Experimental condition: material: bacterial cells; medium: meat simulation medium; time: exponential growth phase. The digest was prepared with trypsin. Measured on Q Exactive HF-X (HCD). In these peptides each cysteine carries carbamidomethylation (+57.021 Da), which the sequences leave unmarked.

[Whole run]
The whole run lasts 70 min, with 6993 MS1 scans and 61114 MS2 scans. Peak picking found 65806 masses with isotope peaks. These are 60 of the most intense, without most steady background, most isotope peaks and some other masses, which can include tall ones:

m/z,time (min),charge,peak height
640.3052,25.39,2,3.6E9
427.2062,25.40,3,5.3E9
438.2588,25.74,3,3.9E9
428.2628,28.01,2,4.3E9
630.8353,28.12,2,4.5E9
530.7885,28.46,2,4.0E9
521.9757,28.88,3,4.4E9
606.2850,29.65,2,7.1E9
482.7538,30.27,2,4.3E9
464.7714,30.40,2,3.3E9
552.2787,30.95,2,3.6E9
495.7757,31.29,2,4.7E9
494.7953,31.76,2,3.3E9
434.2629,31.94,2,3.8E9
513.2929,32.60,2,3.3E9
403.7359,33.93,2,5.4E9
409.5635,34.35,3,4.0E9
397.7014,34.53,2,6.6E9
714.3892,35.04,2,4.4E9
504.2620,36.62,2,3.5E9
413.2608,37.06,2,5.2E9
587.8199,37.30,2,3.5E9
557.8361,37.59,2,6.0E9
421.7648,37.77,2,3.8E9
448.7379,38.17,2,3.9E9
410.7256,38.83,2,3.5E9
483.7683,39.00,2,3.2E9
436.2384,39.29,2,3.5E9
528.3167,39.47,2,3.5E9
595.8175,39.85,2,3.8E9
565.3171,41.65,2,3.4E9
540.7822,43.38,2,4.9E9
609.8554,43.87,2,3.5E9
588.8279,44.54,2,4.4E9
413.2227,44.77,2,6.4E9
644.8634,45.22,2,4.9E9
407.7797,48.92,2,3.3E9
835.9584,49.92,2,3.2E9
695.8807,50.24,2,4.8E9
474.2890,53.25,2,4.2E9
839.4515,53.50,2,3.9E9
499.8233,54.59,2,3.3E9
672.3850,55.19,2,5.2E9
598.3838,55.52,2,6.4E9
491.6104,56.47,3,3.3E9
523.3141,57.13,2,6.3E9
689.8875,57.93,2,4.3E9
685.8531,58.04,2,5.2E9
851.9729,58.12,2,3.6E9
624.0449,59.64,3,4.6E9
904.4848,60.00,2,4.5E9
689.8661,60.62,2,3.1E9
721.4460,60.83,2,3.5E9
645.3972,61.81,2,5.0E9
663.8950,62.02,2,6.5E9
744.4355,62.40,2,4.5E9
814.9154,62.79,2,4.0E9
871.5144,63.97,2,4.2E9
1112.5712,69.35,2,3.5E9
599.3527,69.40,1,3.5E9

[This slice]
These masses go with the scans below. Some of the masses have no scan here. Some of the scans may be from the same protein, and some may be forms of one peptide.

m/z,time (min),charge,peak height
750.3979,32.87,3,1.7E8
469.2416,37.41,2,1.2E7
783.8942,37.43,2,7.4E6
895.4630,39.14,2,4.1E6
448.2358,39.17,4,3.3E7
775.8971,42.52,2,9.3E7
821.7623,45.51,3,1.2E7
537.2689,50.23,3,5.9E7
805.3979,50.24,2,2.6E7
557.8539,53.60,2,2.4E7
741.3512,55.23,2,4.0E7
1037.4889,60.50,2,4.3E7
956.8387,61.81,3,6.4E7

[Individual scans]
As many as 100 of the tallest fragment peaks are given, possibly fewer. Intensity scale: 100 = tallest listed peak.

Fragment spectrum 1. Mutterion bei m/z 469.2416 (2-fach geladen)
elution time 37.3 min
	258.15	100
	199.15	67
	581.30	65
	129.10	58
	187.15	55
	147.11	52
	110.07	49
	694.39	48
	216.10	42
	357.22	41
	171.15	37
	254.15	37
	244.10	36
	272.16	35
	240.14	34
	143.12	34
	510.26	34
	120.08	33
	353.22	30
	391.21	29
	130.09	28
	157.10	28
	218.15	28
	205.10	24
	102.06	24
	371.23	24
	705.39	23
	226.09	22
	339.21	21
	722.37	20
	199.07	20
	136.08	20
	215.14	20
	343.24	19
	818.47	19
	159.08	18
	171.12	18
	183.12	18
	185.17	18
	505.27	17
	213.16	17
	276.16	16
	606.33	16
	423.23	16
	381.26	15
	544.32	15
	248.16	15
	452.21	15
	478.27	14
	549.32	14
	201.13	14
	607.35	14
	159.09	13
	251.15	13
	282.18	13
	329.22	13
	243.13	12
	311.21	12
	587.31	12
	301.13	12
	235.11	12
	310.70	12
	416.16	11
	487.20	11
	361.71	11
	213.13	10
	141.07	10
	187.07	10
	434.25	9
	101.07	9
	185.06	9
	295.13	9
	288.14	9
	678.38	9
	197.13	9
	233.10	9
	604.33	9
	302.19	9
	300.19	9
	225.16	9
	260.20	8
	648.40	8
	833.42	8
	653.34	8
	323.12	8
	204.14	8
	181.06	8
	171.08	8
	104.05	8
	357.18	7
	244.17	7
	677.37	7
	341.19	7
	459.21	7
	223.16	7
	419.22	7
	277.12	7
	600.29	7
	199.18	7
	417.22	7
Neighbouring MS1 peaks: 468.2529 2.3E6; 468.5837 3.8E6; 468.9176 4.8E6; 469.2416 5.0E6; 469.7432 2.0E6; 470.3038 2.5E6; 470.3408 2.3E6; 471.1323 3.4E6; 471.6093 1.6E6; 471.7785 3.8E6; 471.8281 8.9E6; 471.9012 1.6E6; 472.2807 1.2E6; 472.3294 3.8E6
Peptide call: NELASFEK, probability 0.99
Source protein: Leucine--tRNA ligase (leuS, A0AAW8RHJ0)
Matched peaks: imm(E) (102.06), imm(F) (120.08), y1-H2O (129.10), y1-NH3 (130.09), y1 (147.11), a2 (216.10), b2-H2O (226.09), b2 (244.10), LAS-H2O internal (254.15), y2-H2O (258.15), LAS internal (272.16), y2 (276.16), b3 (357.18), y3 (423.23), y4 (510.26), y5 (581.30), y6 (694.39)

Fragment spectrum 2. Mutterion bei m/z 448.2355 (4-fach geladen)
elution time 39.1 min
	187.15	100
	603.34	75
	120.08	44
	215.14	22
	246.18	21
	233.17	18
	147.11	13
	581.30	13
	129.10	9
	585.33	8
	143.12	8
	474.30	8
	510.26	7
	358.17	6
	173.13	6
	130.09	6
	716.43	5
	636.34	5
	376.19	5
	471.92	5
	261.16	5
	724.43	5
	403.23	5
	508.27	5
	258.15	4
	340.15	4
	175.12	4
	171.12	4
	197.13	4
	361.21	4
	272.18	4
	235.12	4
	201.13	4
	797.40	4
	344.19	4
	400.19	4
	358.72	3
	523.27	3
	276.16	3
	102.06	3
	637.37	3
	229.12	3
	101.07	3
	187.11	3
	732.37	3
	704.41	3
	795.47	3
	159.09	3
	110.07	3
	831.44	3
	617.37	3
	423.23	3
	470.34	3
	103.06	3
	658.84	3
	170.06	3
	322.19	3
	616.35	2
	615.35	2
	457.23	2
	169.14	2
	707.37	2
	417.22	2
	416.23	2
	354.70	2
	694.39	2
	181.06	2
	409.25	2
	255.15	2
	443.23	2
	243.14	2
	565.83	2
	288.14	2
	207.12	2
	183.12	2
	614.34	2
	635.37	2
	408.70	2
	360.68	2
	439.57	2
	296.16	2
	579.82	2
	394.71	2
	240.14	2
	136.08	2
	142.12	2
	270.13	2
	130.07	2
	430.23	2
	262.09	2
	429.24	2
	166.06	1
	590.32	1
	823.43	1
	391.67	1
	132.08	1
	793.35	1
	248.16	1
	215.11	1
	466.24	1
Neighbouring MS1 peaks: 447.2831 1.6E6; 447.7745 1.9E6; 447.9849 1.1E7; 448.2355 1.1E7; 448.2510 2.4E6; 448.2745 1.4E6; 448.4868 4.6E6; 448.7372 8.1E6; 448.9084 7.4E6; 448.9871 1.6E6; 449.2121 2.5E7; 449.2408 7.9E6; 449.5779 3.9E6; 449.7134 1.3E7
Peptide call: FIDPHNKNELASFEK with an M+1 precursor, probability 0.99
Source protein: Leucine--tRNA ligase (leuS, A0AAW8RHJ0)
Matched peaks: imm(E) (102.06), imm(H) (110.07), imm(F) (120.08), y1-H2O (129.10), y2-NH3++ (130.07), y1-NH3 (130.09), y1 (147.11), a2 (233.17), y2-H2O (258.15), b2 (261.16), y2 (276.16), b3 (376.19), y3 (423.23), y11+++ (439.57), y12+++ (471.92), y4 (510.26), y5 (581.30), y11++ (658.84), y6 (694.39), y12++ (707.37), y7 (823.43)

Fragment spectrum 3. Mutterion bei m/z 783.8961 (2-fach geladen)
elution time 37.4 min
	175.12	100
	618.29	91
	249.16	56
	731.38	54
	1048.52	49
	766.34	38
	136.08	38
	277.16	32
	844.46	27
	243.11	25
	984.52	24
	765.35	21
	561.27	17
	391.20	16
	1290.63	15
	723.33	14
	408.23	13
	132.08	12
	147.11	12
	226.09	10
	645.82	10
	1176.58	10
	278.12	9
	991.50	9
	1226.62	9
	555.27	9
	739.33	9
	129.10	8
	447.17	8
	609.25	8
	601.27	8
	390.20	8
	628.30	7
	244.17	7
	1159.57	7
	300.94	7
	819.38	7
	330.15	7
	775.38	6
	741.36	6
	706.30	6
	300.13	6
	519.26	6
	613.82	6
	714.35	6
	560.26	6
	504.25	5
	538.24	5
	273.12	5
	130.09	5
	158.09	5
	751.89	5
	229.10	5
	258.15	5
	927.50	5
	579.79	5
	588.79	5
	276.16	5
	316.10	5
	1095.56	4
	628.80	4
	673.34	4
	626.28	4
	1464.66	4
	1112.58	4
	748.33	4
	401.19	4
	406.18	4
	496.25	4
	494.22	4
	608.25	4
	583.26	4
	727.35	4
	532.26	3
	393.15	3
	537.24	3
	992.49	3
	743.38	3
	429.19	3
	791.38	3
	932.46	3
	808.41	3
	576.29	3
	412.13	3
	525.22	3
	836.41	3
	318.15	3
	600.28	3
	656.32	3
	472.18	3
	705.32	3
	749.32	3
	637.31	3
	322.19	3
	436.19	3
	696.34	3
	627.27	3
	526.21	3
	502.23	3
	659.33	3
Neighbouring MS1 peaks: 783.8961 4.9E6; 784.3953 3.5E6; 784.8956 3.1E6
Peptide call: LYNQGM(+15.99)ILGGNNEK, probability 0.99
Source protein: Leucine--tRNA ligase (leuS, A0AAW8RHJ0)
Matched peaks: y1-H2O (129.10), y1-NH3 (130.09), imm(Y) (136.08), y1 (147.11), NQ internal (243.11), a2 (249.16), y2-H2O (258.15), y2 (276.16), b2 (277.16), YN internal (278.12), NQG internal (300.13), GM(+15.99)I internal (318.15), y3 (390.20), b3 (391.20), YNQ internal (406.18), NQGM(+15.99) internal (447.17), y9++ (496.25), b4-NH3 (502.23), y4 (504.25), b4 (519.26), y5 (561.27), b5 (576.29), y11-H2O++ (579.79), y11++ (588.79), y6-H2O (600.28), y6-NH3 (601.27), y12-CH4SO++ (613.82), y6 (618.29), y12-NH3++ (637.31), y12++ (645.82), b6-CH4SO (659.33), b6-H2O (705.32), b6-NH3 (706.30), y7-NH3 (714.35), b6 (723.33), y13++ (727.35), y7 (731.38), parent-CH4SO++ (751.89), parent-NH3++ (775.38), a7 (808.41), b7-NH3 (819.38), b7 (836.41), y8 (844.46), b8-NH3 (932.46), y10-CH4SO (984.52), y9 (991.50), y10 (1048.52), y11-CH4SO (1112.58), b11-H2O (1159.57), y11 (1176.58), y12-CH4SO (1226.62), y12 (1290.63)

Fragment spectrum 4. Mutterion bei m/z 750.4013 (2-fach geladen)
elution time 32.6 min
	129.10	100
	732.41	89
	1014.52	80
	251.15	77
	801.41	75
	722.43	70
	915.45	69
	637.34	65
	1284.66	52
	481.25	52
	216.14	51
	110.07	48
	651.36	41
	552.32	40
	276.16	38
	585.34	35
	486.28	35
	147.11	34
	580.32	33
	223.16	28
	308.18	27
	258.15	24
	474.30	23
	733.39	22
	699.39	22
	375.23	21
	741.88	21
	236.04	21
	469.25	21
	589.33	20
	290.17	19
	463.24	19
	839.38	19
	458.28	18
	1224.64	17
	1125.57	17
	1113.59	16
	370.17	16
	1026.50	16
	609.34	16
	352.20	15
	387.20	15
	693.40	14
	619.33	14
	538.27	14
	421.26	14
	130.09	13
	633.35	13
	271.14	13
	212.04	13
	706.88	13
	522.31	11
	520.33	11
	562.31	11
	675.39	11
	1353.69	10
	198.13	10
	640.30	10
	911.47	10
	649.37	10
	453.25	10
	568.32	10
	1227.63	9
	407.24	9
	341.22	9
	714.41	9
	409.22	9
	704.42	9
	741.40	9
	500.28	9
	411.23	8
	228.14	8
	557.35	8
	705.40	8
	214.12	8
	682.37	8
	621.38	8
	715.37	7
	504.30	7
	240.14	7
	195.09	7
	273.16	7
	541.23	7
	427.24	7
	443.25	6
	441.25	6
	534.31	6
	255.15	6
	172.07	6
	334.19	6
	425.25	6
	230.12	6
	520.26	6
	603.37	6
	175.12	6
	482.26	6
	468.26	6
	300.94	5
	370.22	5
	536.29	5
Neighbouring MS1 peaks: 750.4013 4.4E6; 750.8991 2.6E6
Peptide call: SKGNVVNPDDVVEK, probability 0.99
Source protein: Leucine--tRNA ligase (leuS, A0AAW8RHJ0)
Matched peaks: y1-H2O (129.10), y1-NH3 (130.09), y1 (147.11), b2-H2O (198.13), b2 (216.14), b3-H2O (255.15), y2-H2O (258.15), GNV internal (271.14), b3 (273.16), y2 (276.16), y3 (375.23), b4 (387.20), NVVN internal (427.24), a5 (458.28), b5-H2O (468.26), b5-NH3 (469.25), y4 (474.30), b5 (486.28), a6 (557.35), b6-NH3 (568.32), b6 (585.34), y5 (589.33), b7-NH3 (682.37), b7 (699.39), y13++ (706.88), parent-H2O++ (741.40), parent-NH3++ (741.88), y7 (801.41), b9 (911.47), y8 (915.45), y9 (1014.52), b10 (1026.50), y10 (1113.59), b11 (1125.57), b12 (1224.64), y11 (1227.63), y12 (1284.66), b13 (1353.69)

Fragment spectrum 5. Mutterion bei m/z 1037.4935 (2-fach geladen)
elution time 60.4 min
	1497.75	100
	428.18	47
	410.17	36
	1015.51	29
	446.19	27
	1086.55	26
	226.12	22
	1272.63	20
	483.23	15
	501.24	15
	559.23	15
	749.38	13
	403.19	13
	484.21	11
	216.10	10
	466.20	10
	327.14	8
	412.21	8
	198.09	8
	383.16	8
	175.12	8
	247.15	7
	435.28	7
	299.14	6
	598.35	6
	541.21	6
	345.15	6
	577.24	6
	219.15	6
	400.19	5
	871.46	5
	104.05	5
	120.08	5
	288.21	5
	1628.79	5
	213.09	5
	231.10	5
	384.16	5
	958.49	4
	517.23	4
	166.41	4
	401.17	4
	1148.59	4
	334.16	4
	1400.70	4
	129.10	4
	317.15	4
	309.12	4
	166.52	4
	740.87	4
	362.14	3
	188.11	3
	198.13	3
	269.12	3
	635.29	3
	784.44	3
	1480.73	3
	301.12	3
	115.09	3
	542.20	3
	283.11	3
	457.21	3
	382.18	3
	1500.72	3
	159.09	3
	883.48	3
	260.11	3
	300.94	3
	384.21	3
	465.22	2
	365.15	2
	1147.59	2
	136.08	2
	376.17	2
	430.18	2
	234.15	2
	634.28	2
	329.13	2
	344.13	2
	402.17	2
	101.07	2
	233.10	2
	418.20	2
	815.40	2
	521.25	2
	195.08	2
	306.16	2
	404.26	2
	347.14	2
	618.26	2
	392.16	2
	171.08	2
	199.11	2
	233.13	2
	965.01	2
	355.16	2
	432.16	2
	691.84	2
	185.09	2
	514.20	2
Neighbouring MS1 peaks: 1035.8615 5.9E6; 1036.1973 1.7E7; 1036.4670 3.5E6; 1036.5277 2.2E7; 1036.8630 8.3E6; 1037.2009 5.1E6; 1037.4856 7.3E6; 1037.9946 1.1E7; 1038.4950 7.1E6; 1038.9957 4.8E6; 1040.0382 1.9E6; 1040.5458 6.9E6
Peptide call: ETNTMPQWAGSSWYFLR, probability 0.99
Source protein: Leucine--tRNA ligase (leuS, A0AAW8RHJ0)
Matched peaks: imm(Q) (101.07), imm(M) (104.05), imm(F) (120.08), imm(Y) (136.08), imm(W) (159.09), y1 (175.12), TN-CO internal (188.11), TN-H2O internal (198.09), PQ-CO internal (198.13), b2-H2O (213.09), TN internal (216.10), PQ internal (226.12), b2 (231.10), TM internal (233.10), y2 (288.21), a3 (317.15), b3-H2O (327.14), NTM-H2O internal (329.13), b3 (345.15), NTM internal (347.14), PQW internal (412.21), a4 (418.20), b4-H2O (428.18), y3 (435.28), b4 (446.19), b5-H2O (559.23), b5 (577.24), y4 (598.35), y11-H2O++ (691.84), y12-NH3++ (740.87), y12++ (749.38), y6 (871.46), y7 (958.49), y8 (1015.51), y9 (1086.55), y10 (1272.63), y11 (1400.70), y12-NH3 (1480.73), y12 (1497.75), y13 (1628.79)

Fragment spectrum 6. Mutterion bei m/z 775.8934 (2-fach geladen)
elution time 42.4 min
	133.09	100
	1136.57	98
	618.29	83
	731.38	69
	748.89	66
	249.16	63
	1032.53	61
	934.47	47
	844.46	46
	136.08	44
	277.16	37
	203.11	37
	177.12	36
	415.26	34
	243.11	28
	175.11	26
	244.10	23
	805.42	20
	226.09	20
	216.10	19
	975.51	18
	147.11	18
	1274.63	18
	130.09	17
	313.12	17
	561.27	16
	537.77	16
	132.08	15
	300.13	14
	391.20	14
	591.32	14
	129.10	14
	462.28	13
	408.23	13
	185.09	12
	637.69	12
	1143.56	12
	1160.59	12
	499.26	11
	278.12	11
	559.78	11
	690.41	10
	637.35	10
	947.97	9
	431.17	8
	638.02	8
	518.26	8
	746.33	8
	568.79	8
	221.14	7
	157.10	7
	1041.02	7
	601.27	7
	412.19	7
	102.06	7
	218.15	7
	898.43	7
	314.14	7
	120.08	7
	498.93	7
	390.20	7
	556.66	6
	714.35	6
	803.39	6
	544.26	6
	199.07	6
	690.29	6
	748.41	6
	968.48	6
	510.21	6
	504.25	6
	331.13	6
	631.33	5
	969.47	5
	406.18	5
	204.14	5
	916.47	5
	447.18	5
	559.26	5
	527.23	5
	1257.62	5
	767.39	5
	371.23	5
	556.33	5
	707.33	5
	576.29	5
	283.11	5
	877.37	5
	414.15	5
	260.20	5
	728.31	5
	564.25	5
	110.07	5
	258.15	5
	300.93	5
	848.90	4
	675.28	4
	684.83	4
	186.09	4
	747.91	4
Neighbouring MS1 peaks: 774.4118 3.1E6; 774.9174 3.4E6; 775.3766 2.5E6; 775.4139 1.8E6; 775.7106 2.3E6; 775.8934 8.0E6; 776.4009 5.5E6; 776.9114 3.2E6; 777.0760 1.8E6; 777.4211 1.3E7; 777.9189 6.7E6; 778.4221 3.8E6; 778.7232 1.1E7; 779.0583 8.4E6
Compared with scan 3, this peptide measures about 16.01 Da lighter. Recurring here: scan 3's b5, y1, y3, y4, y5, y6, y7 and y8. Shifted by that mass: scan 3's b6 to 707.33, y9 to 975.51, y10 to 1032.53, y11 to 1160.59, y12 to 1274.63.
Peptide call: LYNQGMILGGNNEK, probability 0.99
Source protein: Leucine--tRNA ligase (leuS, A0AAW8RHJ0)
Matched peaks: imm(E) (102.06), y1-H2O (129.10), y1-NH3 (130.09), imm(Y) (136.08), y1 (147.11), a2 (249.16), y2-H2O (258.15), b2 (277.16), NQG internal (300.13), y3 (390.20), YNQ internal (406.18), NQGM internal (431.17), y4 (504.25), b5-NH3 (559.26), y5 (561.27), b5 (576.29), y6-NH3 (601.27), y6 (618.29), b6 (707.33), y7-NH3 (714.35), y7 (731.38), parent-NH3++ (767.39), b7-NH3 (803.39), y8 (844.46), b8-NH3 (916.47), y9 (975.51), y10 (1032.53), y11 (1160.59), b12-H2O (1257.62), y12 (1274.63)

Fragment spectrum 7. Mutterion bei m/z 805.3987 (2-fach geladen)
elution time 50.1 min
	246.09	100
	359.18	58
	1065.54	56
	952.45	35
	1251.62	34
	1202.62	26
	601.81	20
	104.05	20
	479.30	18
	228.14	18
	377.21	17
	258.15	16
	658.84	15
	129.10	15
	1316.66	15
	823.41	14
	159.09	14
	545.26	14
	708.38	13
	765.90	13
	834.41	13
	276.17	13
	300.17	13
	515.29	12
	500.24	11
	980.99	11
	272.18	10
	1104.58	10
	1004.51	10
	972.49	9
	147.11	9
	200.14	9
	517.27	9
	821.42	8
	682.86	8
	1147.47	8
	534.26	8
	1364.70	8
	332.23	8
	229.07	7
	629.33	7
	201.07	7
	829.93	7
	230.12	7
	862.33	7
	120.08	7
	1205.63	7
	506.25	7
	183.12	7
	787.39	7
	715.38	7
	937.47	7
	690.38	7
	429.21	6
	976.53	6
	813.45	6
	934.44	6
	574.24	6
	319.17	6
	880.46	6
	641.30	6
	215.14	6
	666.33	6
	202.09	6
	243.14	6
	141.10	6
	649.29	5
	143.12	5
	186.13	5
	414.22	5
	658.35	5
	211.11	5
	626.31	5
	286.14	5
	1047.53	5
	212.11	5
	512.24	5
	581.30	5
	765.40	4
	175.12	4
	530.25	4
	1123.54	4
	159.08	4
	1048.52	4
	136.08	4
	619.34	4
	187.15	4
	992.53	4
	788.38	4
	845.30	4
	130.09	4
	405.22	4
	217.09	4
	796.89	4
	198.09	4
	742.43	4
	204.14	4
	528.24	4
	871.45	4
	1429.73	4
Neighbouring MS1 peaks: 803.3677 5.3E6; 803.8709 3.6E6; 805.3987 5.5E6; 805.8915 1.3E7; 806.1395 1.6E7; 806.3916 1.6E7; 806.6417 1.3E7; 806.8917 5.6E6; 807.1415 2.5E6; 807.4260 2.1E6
Peptide call: MNLWLEDNDFGKK, probability 0.99
Source protein: Leucine--tRNA ligase (leuS, A0AAW8RHJ0)
Matched peaks: imm(M) (104.05), imm(F) (120.08), y1-H2O (129.10), y1-NH3 (130.09), y1 (147.11), imm(W) (159.09), GK internal (186.13), NL-CO internal (200.14), LE-CO internal (215.14), NL internal (228.14), b2-NH3 (229.07), LE internal (243.14), b2 (246.09), LW-CO internal (272.18), LW internal (300.17), y3 (332.23), b3 (359.18), NLW internal (414.22), y4 (479.30), b4-NH3 (528.24), b4 (545.26), y10++ (626.31), b5 (658.35), y11++ (682.86), y6 (708.38), b6 (787.39), parent-NH3++ (796.89), y7 (823.41), y8-H2O (934.44), y8 (952.45), y9-H2O (1047.53), y9 (1065.54), y10 (1251.62), y11 (1364.70)

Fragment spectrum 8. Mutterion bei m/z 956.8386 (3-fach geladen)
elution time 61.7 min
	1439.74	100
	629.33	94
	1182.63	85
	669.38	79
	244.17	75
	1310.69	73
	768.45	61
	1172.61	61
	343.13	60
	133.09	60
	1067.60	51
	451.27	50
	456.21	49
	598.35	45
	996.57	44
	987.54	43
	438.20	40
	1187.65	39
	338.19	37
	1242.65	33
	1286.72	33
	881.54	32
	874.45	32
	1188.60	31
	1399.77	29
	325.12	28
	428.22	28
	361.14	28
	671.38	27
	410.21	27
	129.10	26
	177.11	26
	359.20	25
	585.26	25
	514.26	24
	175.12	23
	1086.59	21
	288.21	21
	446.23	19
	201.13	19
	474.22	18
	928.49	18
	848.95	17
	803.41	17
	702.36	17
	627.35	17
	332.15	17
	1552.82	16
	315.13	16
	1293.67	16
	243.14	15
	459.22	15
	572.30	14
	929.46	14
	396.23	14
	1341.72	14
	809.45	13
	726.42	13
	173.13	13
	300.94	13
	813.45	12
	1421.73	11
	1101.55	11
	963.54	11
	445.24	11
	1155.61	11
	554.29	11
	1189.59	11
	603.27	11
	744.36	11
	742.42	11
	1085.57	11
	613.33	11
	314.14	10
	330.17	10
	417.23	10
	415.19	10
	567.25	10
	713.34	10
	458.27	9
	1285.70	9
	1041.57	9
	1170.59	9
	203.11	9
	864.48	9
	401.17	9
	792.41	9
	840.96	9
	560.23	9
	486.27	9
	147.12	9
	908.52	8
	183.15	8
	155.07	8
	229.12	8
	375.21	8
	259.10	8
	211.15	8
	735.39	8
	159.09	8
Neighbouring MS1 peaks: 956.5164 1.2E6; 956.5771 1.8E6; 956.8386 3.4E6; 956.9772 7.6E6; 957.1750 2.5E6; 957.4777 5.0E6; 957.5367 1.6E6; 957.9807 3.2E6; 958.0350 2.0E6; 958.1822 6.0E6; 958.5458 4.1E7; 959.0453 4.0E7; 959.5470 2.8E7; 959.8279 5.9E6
Peptide call: TTEIKPSGTGESPLANISEWVNVVDPK, probability 0.90
Source protein: Leucine--tRNA ligase (leuS, A0AAW8RHJ0)
Matched peaks: y1-H2O (129.10), y1 (147.12), imm(W) (159.09), b2 (203.11), y2 (244.17), b3-H2O (314.14), b3 (332.15), y3 (359.20), y4 (458.27), y6 (671.38), b15++ (735.39), b16++ (792.41), y15++ (840.96), b17++ (848.95), y9 (1085.57), b11 (1101.55), y10 (1172.61), y11 (1285.70)
Likely also present: ESGSIEQDADIVAFLYR (2+, m/z 956.98): y1 (175.12), y2 (338.19), b4 (361.14), y3 (451.27), b5 (474.22), y4 (598.35), b6 (603.27), y5 (669.38), y6 (768.45), y7 (881.54), y8 (996.57), y9 (1067.60), y10 (1182.63), y11 (1310.69), y12 (1439.74), y13 (1552.82)

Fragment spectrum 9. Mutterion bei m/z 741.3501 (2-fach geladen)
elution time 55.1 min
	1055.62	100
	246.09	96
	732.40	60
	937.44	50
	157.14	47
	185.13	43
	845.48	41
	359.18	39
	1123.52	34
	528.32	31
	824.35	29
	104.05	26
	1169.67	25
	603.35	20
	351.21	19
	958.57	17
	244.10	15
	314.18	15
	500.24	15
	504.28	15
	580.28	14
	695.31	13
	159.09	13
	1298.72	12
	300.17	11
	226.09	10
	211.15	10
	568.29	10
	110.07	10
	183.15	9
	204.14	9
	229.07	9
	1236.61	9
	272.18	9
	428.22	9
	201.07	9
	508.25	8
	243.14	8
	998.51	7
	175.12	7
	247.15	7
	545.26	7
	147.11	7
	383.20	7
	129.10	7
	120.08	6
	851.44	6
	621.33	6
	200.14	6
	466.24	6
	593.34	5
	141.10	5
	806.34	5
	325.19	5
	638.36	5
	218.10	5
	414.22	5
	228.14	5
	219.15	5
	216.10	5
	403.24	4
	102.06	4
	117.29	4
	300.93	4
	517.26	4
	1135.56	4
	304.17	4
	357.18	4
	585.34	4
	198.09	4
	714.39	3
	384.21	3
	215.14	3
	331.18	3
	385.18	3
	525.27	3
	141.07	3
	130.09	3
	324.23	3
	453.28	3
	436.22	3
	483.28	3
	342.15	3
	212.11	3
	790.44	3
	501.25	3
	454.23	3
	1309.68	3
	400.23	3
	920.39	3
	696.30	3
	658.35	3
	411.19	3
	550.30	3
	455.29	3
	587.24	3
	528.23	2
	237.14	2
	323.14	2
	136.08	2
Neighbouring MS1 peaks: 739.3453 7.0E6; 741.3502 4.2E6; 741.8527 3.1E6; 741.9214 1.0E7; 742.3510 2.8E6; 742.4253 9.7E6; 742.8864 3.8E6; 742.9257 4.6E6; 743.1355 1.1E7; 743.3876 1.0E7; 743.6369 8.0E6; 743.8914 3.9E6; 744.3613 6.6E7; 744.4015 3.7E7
Relative to scan 7, this peptide measures about 128.10 Da lighter. Shared peaks include that scan's b2, b3, b4, b5 and y1. Moved by the same mass: scan 7's y3 to 204.14 (y2 here), y4 to 351.21 (y3 here), y6 to 580.28 (y5 here), y7 to 695.31 (y6 here), y8 to 824.35 (y7 here).
Peptide call: MNLWLEDNDFGK, probability 0.99
Source protein: Leucine--tRNA ligase (leuS, A0AAW8RHJ0)
Matched peaks: imm(E) (102.06), imm(M) (104.05), imm(F) (120.08), y1-H2O (129.10), y1-NH3 (130.09), y1 (147.11), imm(W) (159.09), y2 (204.14), a2 (218.10), b2-NH3 (229.07), b2 (246.09), a3 (331.18), b3-NH3 (342.15), y3 (351.21), b3 (359.18), NLW internal (414.22), y4 (466.24), a4 (517.26), b4-NH3 (528.23), b4 (545.26), y5 (580.28), b5 (658.35), y6 (695.31), y7-H2O (806.34), y7 (824.35), y8 (937.44), y9 (1123.52), y10 (1236.61)
Likely also present: ALENPLIEVTVER (2+, m/z 741.92): y1 (175.12), b2 (185.13), y2 (304.17), b3 (314.18), y3 (403.24), b4 (428.22), y4 (504.28), b5 (525.27), y5 (603.35), b6 (638.36), y6 (732.40), y7 (845.48), y8 (958.57), y9 (1055.62), y10 (1169.67), y11 (1298.72)

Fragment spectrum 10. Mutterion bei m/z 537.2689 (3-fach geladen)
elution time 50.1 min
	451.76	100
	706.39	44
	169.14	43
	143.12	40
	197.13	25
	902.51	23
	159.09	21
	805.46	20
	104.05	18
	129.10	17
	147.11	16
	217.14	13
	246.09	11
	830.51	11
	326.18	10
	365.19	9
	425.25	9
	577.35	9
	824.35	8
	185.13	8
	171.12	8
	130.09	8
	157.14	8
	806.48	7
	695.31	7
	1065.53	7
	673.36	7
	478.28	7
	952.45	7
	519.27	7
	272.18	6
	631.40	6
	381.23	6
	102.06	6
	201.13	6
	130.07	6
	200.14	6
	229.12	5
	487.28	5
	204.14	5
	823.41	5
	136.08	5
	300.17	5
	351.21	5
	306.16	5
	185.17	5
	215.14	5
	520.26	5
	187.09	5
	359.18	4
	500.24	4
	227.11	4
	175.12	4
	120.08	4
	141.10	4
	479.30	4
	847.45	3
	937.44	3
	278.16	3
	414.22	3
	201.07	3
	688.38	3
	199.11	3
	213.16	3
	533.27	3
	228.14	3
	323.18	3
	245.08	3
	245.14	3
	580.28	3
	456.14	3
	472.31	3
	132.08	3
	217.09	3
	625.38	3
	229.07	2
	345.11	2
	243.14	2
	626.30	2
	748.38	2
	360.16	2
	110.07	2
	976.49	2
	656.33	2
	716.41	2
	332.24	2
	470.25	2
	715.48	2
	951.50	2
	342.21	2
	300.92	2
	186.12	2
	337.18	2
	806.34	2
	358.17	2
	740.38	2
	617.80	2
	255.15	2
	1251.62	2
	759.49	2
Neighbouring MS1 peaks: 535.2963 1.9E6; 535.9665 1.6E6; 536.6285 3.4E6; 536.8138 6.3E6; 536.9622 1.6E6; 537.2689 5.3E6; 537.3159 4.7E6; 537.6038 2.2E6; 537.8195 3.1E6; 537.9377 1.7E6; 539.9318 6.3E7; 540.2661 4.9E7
The same neutral mass as scan 7, in a different charge state and at about the same time. The peaks in common include that scan's b3, y1, y3, y4, y7, y8, y9 and y10.
Peptide call: MNLWLEDNDFGKK, probability 0.98
Source protein: Leucine--tRNA ligase (leuS, A0AAW8RHJ0)
Matched peaks: imm(E) (102.06), imm(M) (104.05), imm(F) (120.08), y1-H2O (129.10), y1-NH3 (130.09), y1 (147.11), imm(W) (159.09), b2-NH3 (229.07), b2 (246.09), y3 (332.24), b3 (359.18), y4 (479.30), y9++ (533.27), y10-NH3++ (617.80), y7 (823.41), y8 (952.45), y9 (1065.53), y10 (1251.62)
Likely also present: GIPVEVISMK (2+, m/z 536.82): b2 (171.12), y2 (278.16), y3 (365.19), y4 (478.28), y5 (577.35), y6 (706.39), y7 (805.46), y8 (902.51)

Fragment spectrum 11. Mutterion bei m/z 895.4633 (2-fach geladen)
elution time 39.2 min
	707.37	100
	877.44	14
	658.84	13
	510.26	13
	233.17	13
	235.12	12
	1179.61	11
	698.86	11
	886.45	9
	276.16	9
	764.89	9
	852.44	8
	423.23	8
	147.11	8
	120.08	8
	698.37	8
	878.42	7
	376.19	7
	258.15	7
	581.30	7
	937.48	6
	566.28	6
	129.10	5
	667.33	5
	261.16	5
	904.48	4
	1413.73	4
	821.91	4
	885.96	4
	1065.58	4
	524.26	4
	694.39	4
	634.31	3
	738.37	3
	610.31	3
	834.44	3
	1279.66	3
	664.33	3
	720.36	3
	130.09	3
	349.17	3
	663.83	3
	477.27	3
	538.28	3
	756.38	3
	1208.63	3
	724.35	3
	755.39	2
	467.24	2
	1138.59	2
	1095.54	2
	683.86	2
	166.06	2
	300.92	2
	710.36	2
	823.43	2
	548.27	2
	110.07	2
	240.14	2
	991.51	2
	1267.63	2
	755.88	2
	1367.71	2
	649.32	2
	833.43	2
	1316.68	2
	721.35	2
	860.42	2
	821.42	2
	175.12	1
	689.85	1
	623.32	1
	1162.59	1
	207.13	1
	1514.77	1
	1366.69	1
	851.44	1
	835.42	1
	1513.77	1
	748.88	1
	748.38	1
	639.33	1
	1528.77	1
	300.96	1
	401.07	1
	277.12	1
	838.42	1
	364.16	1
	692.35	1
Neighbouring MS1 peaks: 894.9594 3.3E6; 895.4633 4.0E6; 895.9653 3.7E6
Peptide call: FIDPHNKNELASFEK with an M+1 precursor, probability 0.99
Source protein: Leucine--tRNA ligase (leuS, A0AAW8RHJ0)
Matched peaks: imm(H) (110.07), imm(F) (120.08), y1-H2O (129.10), y1-NH3 (130.09), y1 (147.11), PH-CO internal (207.13), a2 (233.17), PH internal (235.12), y2-H2O (258.15), b2 (261.16), y2 (276.16), FE internal (277.12), PHN internal (349.17), SFE internal (364.16), b3 (376.19), y3 (423.23), PHNK internal (477.27), y4 (510.26), b9++ (548.27), y5 (581.30), b5 (610.31), y11++ (658.84), b12++ (683.86), y6 (694.39), y12-H2O++ (698.37), y12-NH3++ (698.86), y12++ (707.37), PHNKNE internal (720.36), b6 (724.35), b13-H2O++ (748.38), b13-NH3++ (748.88), y13-H2O++ (755.88), y13-NH3++ (756.38), y13++ (764.89), y14++ (821.42), b14++ (821.91), y7 (823.43), b7-H2O (834.44), b7-NH3 (835.42), b7 (852.44), parent-H2O++ (885.96), parent-NH3++ (886.45), y8 (937.48), y9 (1065.58), b9 (1095.54), y10-NH3 (1162.59), y10 (1179.61), b10 (1208.63), b11 (1279.66), y11 (1316.68), b12 (1366.69), y12 (1413.73), b13 (1513.77), b13 13C (1514.77), y13 (1528.77)

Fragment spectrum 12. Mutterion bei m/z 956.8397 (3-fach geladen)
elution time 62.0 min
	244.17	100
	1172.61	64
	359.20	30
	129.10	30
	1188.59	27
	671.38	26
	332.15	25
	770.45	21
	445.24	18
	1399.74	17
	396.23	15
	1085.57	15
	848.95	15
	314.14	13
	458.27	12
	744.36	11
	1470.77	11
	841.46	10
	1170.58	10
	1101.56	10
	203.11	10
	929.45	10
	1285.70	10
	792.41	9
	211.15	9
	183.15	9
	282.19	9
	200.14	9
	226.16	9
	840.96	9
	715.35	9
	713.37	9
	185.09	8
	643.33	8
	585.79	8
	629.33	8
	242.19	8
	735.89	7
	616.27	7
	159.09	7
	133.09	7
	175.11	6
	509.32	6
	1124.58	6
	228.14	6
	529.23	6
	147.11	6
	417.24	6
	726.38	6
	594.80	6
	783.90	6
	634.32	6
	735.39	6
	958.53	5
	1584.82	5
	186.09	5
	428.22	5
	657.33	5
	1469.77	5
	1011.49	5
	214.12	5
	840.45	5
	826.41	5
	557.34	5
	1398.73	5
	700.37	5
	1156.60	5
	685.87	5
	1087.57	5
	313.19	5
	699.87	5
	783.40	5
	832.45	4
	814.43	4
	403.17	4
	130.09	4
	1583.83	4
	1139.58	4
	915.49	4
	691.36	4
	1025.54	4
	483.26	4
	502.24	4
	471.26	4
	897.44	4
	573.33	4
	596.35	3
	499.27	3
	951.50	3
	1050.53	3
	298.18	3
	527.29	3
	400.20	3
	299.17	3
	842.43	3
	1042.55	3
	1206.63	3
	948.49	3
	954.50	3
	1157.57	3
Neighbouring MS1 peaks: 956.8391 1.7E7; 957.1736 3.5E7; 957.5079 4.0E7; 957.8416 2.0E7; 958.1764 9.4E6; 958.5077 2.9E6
The same precursor as scan 8 and at about the same time. The peaks in common include that scan's y2, y3, y4, y6, y9, y10, y11 and y15++.
Peptide call: TTEIKPSGTGESPLANISEWVNVVDPK, probability 0.99
Source protein: Leucine--tRNA ligase (leuS, A0AAW8RHJ0)
Matched peaks: y1-H2O (129.10), y1-NH3 (130.09), y1 (147.11), imm(W) (159.09), a2 (175.11), PL-CO internal (183.15), b2-H2O (185.09), AN internal (186.09), NI-CO internal (200.14), b2 (203.11), PL internal (211.15), VN internal (214.12), y2-H2O (226.16), NI internal (228.14), IK internal (242.19), y2 (244.17), PLA internal (282.19), SPL internal (298.18), LAN internal (299.17), KPS internal (313.19), b3-H2O (314.14), b3 (332.15), y3 (359.20), PLAN internal (396.23), WVN internal (400.20), SEW internal (403.17), a4 (417.24), NVVD internal (428.22), b4 (445.24), y4 (458.27), WVNV internal (499.27), SEWV internal (502.24), PLANI internal (509.32), PSGTGE internal (529.23), y5 (557.34), b5 (573.33), b12-H2O++ (585.79), b12++ (594.80), PLANIS internal (596.35), b13-H2O++ (634.32), b13++ (643.33), y6 (671.38), b14-NH3++ (691.36), b14++ (699.87), y12++ (700.37), b15-H2O++ (726.38), b15++ (735.39), y13++ (735.89), y7 (770.45), b16-H2O++ (783.40), b16-NH3++ (783.90), b16++ (792.41), y15-NH3++ (832.45), b17-NH3++ (840.45), y15++ (840.96), y15++ 13C (841.46), b17++ (848.95), b9 (915.49), b10-H2O (954.50), y9 (1085.57), b11 (1101.56), y22-H2O++ (1139.58), b22++ (1156.60), b12-H2O (1170.58), y10 (1172.61), b12 (1188.59), y11 (1285.70), b14 (1398.73), y12 (1399.74), b15 (1469.77), y13 (1470.77)

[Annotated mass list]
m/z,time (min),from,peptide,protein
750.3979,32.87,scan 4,SKGNVVNPDDVVEK,leuS
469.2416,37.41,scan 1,NELASFEK,leuS
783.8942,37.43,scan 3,LYNQGM(+15.99)ILGGNNEK,leuS
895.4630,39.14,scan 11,FIDPHNKNELASFEK with an M+1 precursor,leuS
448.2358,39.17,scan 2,FIDPHNKNELASFEK with an M+1 precursor,leuS
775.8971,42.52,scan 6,LYNQGMILGGNNEK,leuS
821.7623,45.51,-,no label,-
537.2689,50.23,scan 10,MNLWLEDNDFGKK,leuS
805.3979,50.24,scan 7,MNLWLEDNDFGKK,leuS
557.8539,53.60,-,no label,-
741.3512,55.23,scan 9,MNLWLEDNDFGK,leuS
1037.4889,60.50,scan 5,ETNTMPQWAGSSWYFLR,leuS
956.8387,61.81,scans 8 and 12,TTEIKPSGTGESPLANISEWVNVVDPK,leuS

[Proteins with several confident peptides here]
- Scans 1, 2, 3, 4, 5, 6, 7, 8, 9, 10, 11 and 12: 8 peptides of Leucine--tRNA ligase (leuS, A0AAW8RHJ0). These scans cover residues 394-406, 452-478, 486-517, 563-576 and 580-593 of its 804 residues.